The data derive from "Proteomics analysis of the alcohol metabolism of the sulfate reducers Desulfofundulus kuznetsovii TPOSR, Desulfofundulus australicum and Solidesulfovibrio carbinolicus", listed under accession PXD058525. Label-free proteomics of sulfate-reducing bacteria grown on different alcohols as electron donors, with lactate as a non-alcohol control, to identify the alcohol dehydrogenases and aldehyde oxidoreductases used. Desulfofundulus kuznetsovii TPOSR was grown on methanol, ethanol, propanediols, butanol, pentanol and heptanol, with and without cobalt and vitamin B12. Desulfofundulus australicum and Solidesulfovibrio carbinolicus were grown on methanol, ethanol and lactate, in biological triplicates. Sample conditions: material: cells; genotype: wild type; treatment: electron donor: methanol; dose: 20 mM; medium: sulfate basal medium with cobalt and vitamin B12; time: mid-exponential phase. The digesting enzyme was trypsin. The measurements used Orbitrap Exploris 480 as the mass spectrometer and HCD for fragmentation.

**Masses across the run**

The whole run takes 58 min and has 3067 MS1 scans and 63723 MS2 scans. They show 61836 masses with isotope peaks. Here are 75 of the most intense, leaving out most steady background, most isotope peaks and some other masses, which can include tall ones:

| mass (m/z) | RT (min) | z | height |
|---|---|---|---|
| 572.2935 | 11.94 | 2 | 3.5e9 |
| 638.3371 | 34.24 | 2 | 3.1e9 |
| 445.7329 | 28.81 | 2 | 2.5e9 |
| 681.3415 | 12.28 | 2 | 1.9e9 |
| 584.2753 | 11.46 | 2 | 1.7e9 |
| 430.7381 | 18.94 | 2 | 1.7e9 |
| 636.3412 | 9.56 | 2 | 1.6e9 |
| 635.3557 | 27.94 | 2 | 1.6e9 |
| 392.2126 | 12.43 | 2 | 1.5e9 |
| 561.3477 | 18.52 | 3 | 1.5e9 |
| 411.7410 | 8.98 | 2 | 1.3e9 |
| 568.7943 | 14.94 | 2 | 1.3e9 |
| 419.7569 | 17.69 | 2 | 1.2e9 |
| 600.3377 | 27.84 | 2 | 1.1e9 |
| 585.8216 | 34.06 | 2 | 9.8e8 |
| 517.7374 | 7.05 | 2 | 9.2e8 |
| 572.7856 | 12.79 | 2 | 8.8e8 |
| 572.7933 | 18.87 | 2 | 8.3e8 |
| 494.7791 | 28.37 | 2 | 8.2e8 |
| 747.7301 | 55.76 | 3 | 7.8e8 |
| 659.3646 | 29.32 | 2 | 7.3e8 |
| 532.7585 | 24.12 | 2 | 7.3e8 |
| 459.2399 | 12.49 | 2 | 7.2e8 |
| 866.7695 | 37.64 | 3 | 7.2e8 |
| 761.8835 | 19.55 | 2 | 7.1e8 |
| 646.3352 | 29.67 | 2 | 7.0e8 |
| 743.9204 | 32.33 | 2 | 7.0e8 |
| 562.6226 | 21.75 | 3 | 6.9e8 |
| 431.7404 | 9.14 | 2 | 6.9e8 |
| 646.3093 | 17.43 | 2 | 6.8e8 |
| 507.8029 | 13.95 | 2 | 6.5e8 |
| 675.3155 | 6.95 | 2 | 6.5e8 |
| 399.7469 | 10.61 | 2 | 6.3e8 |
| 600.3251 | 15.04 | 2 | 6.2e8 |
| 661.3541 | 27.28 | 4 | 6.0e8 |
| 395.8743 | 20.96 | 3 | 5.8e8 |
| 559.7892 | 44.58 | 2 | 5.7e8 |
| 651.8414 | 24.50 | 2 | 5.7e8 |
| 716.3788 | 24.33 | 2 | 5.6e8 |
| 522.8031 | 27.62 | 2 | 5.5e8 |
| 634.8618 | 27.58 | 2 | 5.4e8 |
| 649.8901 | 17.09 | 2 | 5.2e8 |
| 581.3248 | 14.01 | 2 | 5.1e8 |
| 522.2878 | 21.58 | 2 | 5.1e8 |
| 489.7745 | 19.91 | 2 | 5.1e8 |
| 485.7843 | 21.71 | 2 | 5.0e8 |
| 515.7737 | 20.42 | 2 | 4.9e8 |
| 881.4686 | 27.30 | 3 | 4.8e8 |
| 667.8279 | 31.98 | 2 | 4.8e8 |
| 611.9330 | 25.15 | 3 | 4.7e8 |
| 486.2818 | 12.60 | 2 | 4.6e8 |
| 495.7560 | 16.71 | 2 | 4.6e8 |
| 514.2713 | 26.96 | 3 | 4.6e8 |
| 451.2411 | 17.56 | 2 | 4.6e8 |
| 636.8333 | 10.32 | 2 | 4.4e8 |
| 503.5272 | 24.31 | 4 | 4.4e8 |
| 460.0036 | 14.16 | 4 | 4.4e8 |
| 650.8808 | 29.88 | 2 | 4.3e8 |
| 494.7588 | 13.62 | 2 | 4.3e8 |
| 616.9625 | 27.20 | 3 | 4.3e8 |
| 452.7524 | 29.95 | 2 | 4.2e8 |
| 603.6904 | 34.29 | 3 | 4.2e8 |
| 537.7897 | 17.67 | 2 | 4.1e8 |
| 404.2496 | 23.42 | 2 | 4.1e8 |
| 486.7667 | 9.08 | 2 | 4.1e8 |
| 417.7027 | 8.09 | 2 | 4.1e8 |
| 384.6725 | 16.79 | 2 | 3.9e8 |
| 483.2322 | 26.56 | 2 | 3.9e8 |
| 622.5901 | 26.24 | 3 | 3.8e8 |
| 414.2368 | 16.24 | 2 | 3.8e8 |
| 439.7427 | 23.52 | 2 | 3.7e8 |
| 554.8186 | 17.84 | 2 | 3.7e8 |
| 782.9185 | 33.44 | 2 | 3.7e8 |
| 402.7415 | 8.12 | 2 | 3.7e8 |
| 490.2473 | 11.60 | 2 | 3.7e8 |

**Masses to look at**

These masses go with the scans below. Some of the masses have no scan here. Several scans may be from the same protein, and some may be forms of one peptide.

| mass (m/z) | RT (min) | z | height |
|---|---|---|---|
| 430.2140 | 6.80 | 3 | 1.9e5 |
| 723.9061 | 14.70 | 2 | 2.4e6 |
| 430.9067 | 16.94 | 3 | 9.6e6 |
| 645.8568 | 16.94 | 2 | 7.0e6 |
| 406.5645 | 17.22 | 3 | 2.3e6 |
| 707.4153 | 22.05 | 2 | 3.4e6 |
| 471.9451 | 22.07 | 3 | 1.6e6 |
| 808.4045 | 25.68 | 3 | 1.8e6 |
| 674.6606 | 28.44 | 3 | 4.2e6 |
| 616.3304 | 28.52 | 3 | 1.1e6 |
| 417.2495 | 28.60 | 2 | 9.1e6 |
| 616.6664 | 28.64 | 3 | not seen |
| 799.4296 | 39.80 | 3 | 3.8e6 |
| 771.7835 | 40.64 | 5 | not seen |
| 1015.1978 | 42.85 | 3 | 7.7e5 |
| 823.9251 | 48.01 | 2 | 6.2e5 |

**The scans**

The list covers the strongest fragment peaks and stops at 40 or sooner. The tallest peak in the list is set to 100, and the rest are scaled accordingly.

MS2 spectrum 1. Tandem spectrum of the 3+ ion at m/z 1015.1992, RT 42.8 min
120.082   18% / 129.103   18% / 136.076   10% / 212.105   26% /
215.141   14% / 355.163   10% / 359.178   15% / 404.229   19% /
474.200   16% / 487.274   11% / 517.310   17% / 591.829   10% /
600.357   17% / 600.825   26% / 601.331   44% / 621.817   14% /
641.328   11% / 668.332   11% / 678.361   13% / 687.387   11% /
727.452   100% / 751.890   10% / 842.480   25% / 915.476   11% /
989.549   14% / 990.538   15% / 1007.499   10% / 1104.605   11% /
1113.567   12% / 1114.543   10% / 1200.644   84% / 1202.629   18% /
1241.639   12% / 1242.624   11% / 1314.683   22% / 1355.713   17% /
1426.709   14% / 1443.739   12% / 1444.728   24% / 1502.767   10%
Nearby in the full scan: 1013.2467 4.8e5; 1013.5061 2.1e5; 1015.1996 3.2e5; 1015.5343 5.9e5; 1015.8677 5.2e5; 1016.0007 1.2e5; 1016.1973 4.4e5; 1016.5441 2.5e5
Possible peptides:
- LKAMGVSPEQAELFVENPNFDPILQTR (90%)
Peak labels:
727.452  y6
1200.644  y10
212.105  int. NP
600.825  y10^2+
842.480  y7
1314.683  y11
404.229  y3
120.082  imm. F
517.310  y4
600.357  b6
474.200  int. PNFD
359.178  int. AMGV
989.549  y8
1426.709  y12-17
1241.639  b12
1443.739  y12
668.332  int. PEQAEL
687.387  b7
355.163  int. PEQ
591.829  y10-18^2+

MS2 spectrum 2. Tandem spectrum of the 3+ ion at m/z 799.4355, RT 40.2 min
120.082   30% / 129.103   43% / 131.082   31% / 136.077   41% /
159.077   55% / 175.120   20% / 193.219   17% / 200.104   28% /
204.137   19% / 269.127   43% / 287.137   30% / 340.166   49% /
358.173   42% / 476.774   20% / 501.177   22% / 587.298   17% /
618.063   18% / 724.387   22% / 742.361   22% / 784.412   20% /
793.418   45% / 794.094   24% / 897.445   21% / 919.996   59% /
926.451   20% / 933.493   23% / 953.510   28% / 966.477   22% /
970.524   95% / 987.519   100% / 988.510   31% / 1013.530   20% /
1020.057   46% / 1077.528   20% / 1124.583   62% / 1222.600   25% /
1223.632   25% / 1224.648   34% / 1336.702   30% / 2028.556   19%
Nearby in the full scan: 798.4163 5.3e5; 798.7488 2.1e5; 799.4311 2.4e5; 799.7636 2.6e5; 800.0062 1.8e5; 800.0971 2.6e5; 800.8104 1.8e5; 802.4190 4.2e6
Possible peptides:
- SAAGAVTGAFNLIVHPADSLSNVGK (90%)
Peak labels:
987.519  y10
970.524  y19^2+
1124.583  y11
919.996  y18^2+
159.077  b2
340.166  b5-18
1020.057  y20^2+
793.418  parent-18^3+
269.127  b4-18
129.103  y1-18
358.173  b5
131.082  a2
120.082  imm. F
287.137  b4
200.104  int. AAG
1223.632  y12
204.137  y2

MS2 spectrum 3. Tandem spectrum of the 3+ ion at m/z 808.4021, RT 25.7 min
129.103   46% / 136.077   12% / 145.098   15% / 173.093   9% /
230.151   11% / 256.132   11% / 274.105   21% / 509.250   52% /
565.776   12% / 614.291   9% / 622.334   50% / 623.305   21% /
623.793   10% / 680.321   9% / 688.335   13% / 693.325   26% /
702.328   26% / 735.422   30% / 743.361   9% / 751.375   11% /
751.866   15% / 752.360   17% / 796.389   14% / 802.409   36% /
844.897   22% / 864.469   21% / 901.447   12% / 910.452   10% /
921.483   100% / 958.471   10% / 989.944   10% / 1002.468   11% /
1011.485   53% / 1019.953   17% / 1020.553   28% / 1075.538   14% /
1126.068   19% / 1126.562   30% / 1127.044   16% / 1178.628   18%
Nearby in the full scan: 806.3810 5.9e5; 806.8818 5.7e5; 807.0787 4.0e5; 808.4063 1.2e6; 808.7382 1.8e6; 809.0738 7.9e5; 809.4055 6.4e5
Possible peptides:
- ATTKSDRPTGDDGTVGELLGYNR (99%)
Peak labels:
921.483  y8
1011.485  y19^2+
509.250  y4
622.334  y5
802.409  parent-18^3+
735.422  y6
1126.562  y21^2+ iso1
1020.553  y9
702.328  b14^2+
693.325  b14-18^2+
844.897  b17^2+
623.305  b12^2+
274.105  int. TGD
864.469  y7
1126.068  y21^2+
1178.628  y11
145.098  a2
751.866  b15^2+
1075.538  y20^2+
565.776  b11^2+
136.077  imm. Y
901.447  b18^2+
1002.468  y19-18^2+
230.151  int. TK
256.132  b3-18
910.452  y17^2+
743.361  b7-17
614.291  b12-18^2+
173.093  b2

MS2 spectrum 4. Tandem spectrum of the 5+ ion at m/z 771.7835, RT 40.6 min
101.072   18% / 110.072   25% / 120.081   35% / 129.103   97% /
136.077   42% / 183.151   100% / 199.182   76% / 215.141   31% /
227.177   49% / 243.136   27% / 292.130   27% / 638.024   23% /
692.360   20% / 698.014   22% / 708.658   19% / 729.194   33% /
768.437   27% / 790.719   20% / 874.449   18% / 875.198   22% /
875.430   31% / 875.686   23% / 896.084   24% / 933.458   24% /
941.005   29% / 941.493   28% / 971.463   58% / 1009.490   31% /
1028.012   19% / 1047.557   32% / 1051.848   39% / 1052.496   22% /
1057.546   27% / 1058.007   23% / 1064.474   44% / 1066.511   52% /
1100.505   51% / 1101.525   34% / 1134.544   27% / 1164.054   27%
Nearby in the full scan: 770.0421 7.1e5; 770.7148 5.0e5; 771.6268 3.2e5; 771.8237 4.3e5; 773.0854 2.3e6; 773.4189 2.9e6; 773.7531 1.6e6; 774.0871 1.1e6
Possible peptides: unidentified

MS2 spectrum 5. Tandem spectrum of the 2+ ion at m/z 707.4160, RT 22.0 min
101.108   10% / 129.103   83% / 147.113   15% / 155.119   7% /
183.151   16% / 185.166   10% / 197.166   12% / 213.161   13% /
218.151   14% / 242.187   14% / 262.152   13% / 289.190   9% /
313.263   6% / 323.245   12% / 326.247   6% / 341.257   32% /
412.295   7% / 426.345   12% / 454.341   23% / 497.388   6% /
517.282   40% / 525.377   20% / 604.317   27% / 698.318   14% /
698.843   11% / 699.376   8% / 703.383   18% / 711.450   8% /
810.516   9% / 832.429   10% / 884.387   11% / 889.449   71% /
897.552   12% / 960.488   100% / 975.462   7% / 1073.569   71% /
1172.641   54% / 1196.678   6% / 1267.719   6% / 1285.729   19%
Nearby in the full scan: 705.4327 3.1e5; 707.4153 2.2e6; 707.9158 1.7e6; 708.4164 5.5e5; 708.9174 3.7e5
Possible peptides:
- KLVIAGEVSPMAAK (99%)
Peak labels:
960.488  y10
129.103  y1-18
1073.569  y11
889.449  y9
1172.641  y12
517.282  y5
341.257  b3
604.317  y6
454.341  b4
525.377  b5
1285.729  y13
703.383  y7
147.113  y1
242.187  b2
218.151  y2
213.161  int. LV
897.552  b9
323.245  b3-18
426.345  a4
101.108  a1
832.429  y8
185.166  int. LV-28
810.516  b8
289.190  y3
711.450  b7
1267.719  b13
497.388  a5
313.263  a3
1196.678  b12
326.247  int. LVI

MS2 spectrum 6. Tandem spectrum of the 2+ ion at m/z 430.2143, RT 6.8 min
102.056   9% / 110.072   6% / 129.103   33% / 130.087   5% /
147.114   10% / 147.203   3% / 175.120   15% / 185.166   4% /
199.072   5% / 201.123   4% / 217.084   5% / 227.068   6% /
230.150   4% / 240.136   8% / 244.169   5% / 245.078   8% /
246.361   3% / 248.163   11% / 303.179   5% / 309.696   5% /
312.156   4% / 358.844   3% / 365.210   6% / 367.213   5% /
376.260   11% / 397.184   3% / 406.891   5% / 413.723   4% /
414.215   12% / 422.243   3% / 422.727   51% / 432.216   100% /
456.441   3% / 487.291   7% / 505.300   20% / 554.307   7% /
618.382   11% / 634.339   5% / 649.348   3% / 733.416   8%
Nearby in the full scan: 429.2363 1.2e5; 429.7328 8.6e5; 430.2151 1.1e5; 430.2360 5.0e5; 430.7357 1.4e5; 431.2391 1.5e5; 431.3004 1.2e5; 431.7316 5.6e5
Possible peptides: unidentified

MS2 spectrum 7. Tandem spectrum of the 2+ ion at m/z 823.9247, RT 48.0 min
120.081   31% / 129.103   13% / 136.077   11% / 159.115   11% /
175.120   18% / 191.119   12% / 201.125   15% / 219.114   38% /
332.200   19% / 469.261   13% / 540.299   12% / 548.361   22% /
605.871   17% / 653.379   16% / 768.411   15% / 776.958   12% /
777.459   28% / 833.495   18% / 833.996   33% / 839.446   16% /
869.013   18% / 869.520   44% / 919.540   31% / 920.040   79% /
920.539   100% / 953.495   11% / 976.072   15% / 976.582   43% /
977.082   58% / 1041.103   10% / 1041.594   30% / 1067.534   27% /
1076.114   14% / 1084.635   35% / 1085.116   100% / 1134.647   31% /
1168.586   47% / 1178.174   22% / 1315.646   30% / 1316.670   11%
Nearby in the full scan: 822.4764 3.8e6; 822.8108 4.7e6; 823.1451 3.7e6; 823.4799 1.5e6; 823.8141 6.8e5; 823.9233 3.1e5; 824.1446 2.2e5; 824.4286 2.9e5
Possible peptides:
- FALFTNNADLAFFR (99%)
Peak labels:
1168.586  y10
219.114  b2
120.081  imm. F
1315.646  y11
1067.534  y9
332.200  b3
175.120  y1
653.379  y5
839.446  y7
768.411  y6
469.261  y3
191.119  a2
540.299  y4
953.495  y8

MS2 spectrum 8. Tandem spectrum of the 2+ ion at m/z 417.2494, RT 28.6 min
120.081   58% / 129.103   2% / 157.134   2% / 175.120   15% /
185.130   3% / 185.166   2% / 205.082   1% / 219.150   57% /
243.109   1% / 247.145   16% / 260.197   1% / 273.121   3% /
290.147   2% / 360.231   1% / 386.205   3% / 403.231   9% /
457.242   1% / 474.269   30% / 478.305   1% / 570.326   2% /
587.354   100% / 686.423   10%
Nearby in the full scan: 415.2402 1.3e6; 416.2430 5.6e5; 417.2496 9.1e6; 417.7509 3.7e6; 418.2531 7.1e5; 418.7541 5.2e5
Possible peptides:
- FVLALDR (99%)
Peak labels:
587.354  y5
120.081  imm. F
219.150  a2
474.269  y4
247.145  b2
175.120  y1
686.423  y6
403.231  y3
185.130  int. LA
386.205  y3-17
273.121  y2-17
157.134  int. LA-28
570.326  y5-17
290.147  y2
457.242  y4-17
360.231  b3

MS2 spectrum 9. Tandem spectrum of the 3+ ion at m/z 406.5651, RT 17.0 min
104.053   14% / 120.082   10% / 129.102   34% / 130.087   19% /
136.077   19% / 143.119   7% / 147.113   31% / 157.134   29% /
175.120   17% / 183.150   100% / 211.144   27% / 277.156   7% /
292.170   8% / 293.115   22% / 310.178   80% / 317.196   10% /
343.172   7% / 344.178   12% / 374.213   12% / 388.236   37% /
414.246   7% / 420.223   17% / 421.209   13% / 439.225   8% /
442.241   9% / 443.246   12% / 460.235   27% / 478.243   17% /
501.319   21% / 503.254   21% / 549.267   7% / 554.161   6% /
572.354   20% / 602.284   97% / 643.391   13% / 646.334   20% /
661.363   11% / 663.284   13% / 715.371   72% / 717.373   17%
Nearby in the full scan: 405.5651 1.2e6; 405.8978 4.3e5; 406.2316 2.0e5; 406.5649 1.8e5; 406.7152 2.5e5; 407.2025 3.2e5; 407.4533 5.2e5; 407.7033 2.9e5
Possible peptides:
- HGPVSPAALAAAR (99%)
Peak labels:
388.236  y4
460.235  b5-18
501.319  y5
646.334  b7
572.354  y6
478.243  b5
717.373  b8
175.120  y1
643.391  y7
317.196  y3
442.241  b10-18^2+
414.246  y9^2+

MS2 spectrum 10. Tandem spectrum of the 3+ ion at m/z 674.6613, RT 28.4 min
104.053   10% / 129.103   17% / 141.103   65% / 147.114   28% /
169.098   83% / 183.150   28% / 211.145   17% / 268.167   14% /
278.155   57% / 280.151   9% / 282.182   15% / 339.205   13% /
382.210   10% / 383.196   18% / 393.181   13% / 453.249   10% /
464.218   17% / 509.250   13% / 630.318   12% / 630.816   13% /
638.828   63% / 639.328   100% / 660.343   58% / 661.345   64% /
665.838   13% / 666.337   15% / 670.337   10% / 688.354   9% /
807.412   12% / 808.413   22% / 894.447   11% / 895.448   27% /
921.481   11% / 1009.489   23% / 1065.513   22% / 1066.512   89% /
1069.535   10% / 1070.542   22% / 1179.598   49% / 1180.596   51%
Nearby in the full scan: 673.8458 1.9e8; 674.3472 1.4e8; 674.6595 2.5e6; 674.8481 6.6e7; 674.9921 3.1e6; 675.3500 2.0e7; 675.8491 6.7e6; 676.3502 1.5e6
Possible peptides:
- SDRPTGDDGTVGELLGYNR (60%)
Peak labels:
509.250  y4
921.481  y8
Likely interfering peptide: APLGNSFPVADMK/2 at m/z 673.85, with y1 147.114, b2 169.098, y2 278.155, b3 282.182, b4 339.205, y3 393.181, b5 453.249, y4 464.218, y6 660.343, y7 807.412, b11 1069.535

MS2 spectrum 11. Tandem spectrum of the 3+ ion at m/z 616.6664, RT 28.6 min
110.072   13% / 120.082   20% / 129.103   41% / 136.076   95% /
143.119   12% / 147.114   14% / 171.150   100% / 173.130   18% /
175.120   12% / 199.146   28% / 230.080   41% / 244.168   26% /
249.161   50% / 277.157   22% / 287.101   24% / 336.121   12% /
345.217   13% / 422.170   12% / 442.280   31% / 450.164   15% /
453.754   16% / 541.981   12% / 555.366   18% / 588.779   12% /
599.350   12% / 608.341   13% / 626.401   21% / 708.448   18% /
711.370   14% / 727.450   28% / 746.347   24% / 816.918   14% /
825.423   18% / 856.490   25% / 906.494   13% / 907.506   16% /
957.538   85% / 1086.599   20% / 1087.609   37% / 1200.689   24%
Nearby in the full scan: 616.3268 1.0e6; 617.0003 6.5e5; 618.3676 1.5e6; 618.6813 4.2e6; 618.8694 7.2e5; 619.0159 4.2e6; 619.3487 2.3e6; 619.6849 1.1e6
Possible peptides:
- VVNDGYINTYIIHTPK via the M+1 peak (85%)
- VVN[+0.9840]DGYINTYIIHTPK (5%)
A deamidated peptide is hard to tell from a heavier isotope of the unmodified one.
Peak labels, taking the likeliest candidate:
171.150  a2
136.076  imm. Y
129.103  y1-18
1087.609  y9 iso1
199.146  b2
244.168  y2
287.101  int. NDG
1086.599  y9
708.448  y6
450.164  int. NDGY
147.114  y1
110.072  imm. H
345.217  y3
336.121  int. DGY

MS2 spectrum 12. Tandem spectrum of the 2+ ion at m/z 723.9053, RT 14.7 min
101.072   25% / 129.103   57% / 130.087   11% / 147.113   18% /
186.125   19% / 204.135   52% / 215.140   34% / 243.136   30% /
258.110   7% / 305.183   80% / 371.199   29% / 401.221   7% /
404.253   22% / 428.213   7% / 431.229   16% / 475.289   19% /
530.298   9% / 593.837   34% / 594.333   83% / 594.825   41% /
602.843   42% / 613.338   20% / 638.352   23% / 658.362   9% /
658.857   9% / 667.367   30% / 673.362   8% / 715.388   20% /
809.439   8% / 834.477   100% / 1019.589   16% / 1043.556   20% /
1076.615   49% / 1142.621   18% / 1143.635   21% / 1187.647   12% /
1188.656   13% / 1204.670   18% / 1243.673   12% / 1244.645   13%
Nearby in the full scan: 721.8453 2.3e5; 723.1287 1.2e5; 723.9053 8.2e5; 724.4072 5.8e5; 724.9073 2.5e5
Possible peptides:
- LEQGGKPVYAVTGK (99%)
Peak labels:
834.477  y8
594.333  y12-17^2+
305.183  y3
129.103  y1-18
204.135  y2
1076.615  y11
602.843  y12^2+
215.140  a2
593.837  y12-18^2+
243.136  b2
667.367  y13^2+
371.199  b3
101.072  imm. Q
638.352  y6
404.253  y4
613.338  b6
1043.556  b10
715.388  parent-17^2+
186.125  y2-18
475.289  y5
1142.621  b11
1204.670  y12
147.113  y1
431.229  int. PVYA
1019.589  y10
1188.656  y12-17 iso1
1187.647  y12-17
1243.673  b12
130.087  y1-17
658.857  y13-17^2+
658.362  y13-18^2+
530.298  y11-17^2+
258.110  int. EQ
428.213  b4

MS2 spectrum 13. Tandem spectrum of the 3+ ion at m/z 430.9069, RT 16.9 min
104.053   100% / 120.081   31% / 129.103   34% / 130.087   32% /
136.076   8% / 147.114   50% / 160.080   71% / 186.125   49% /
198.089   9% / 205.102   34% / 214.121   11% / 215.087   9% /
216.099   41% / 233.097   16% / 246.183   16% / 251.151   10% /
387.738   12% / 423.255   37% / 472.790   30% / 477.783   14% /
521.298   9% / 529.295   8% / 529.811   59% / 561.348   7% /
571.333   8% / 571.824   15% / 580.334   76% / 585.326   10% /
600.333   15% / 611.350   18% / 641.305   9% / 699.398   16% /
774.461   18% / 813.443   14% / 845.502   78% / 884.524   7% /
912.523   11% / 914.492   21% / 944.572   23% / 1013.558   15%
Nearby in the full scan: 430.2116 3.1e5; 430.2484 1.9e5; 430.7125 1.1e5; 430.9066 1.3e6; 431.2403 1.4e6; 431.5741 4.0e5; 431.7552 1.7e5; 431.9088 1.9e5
Possible peptides:
- MTNVAGRPAFVK (99%)
Peak labels:
104.053  imm. M
845.502  y8
580.334  y11^2+
529.811  y10^2+
147.114  y1
186.125  int. NV-28
216.099  int. TN
423.255  y8^2+
129.103  y1-18
205.102  a2
130.087  y1-17
120.081  imm. F
472.790  y9^2+
944.572  y9
774.461  y7
246.183  y2
233.097  b2
571.824  y11-17^2+
387.738  y7^2+
214.121  int. NV
198.089  int. TN-18
521.298  y10-17^2+
215.087  b2-18
571.333  y11-18^2+
561.348  y5

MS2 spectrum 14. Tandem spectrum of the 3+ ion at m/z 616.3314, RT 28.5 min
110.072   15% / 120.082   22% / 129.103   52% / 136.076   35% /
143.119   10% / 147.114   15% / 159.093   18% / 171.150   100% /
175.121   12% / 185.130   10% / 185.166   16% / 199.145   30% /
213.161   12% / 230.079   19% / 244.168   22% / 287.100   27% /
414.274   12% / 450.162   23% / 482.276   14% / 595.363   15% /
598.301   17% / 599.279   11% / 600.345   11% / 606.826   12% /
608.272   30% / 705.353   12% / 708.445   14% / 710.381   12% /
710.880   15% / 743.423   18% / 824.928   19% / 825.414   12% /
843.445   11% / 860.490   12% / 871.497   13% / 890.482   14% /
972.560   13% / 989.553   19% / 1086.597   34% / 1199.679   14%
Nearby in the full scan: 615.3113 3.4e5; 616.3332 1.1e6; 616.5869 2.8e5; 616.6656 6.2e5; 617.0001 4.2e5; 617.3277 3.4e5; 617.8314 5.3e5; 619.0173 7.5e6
Possible peptides:
- VVNDGYINTYIIHTPK (99%)
Peak labels:
171.150  a2
129.103  y1-18
136.076  imm. Y
1086.597  y9
199.145  b2
287.100  int. NDG
450.162  int. NDGY
244.168  y2
824.928  y14^2+
230.079  int. ND
110.072  imm. H
710.880  y12^2+ iso1
147.114  y1
595.363  y5
708.445  y6
1199.679  y10
482.276  y4
871.497  y7
972.560  y8
710.381  y12^2+
600.345  y10^2+

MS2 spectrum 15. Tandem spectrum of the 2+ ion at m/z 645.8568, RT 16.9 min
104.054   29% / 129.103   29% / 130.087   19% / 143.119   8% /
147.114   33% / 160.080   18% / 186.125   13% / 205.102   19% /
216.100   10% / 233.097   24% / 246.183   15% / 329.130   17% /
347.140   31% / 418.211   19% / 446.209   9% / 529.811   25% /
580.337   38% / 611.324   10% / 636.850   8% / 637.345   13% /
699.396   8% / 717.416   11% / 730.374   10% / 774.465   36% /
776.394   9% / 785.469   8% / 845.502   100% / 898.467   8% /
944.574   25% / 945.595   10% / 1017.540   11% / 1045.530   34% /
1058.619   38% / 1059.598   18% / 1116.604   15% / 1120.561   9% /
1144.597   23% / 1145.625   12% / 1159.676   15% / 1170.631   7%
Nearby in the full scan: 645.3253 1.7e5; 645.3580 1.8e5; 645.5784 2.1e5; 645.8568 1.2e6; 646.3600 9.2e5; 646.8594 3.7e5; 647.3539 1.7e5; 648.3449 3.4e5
The same neutral mass as scan 13, at another charge and at about the same time. The peaks in common include that scan's b2, y1, y2, y7, y8, y9, y10^2+ and y11^2+.
Possible peptides:
- MTNVAGRPAFVK (99%)
Peak labels:
845.502  y8
580.337  y11^2+
1058.619  y10
774.465  y7
1045.530  b10
147.114  y1
347.140  b3
104.054  imm. M
129.103  y1-18
529.811  y10^2+
944.574  y9
233.097  b2
1144.597  b11
130.087  y1-17
205.102  a2
418.211  a4
329.130  b3-18
1116.604  a11
246.183  y2
1159.676  y11
637.345  parent-17^2+
1017.540  a10
730.374  b7
216.100  int. TN
446.209  b4
636.850  parent-18^2+
898.467  b9

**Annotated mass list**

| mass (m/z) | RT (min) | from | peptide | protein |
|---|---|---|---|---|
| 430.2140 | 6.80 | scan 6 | no label | - |
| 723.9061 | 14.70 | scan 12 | LEQGGKPVYAVTGK | Anti-anti-sigma factor (A0A4P6I0Q2) |
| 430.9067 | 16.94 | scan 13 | MTNVAGRPAFVK | Uncharacterized protein (A0A4P6HH62) |
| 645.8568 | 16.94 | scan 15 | MTNVAGRPAFVK | Uncharacterized protein (A0A4P6HH62) |
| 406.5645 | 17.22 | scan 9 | HGPVSPAALAAAR | Anti-anti-sigma factor (A0A4P6I0Q2) |
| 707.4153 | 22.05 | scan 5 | KLVIAGEVSPMAAK | Uncharacterized protein (A0A4P6HH62) |
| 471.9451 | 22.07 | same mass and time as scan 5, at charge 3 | KLVIAGEVSPMAAK | Uncharacterized protein (A0A4P6HH62) |
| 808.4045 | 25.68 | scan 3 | ATTKSDRPTGDDGTVGELLGYNR | Uncharacterized protein (A0A4P6HH62) |
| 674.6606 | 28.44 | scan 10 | SDRPTGDDGTVGELLGYNR (uncertain) | Uncharacterized protein (A0A4P6HH62), if the peptide is right |
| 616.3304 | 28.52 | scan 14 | VVNDGYINTYIIHTPK | Uncharacterized protein (A0A4P6HH62) |
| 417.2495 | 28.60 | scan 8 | FVLALDR | Uncharacterized protein (A0A4P6HH62) |
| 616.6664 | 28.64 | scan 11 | VVNDGYINTYIIHTPK via the M+1 peak | Uncharacterized protein (A0A4P6HH62) |
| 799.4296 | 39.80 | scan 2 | SAAGAVTGAFNLIVHPADSLSNVGK | Uncharacterized protein (A0A4P6HH62) |
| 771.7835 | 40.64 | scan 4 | no label | - |
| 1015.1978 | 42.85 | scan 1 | LKAMGVSPEQAELFVENPNFDPILQTR | Uncharacterized protein (A0A4P6HH62) |
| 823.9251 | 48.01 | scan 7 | FALFTNNADLAFFR | Uncharacterized protein (A0A4P6HH62) |

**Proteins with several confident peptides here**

- Scans 1, 2, 3, 5, 7, 8, 11, 13, 14 and 15: 8 peptides of Uncharacterized protein (C3Y92_02085, A0A4P6HH62, Solidesulfovibrio carbinolicus). These scans cover residues 79-94, 135-159, 164-186, 265-324 and 395-408 of its 428 residues. Scan 10 may belong here too.
- Scans 9 and 12: 2 peptides of Anti-anti-sigma factor (C3Y92_08810, A0A4P6I0Q2, Solidesulfovibrio carbinolicus). These scans cover residues 6-19 and 77-89 of its 107 residues.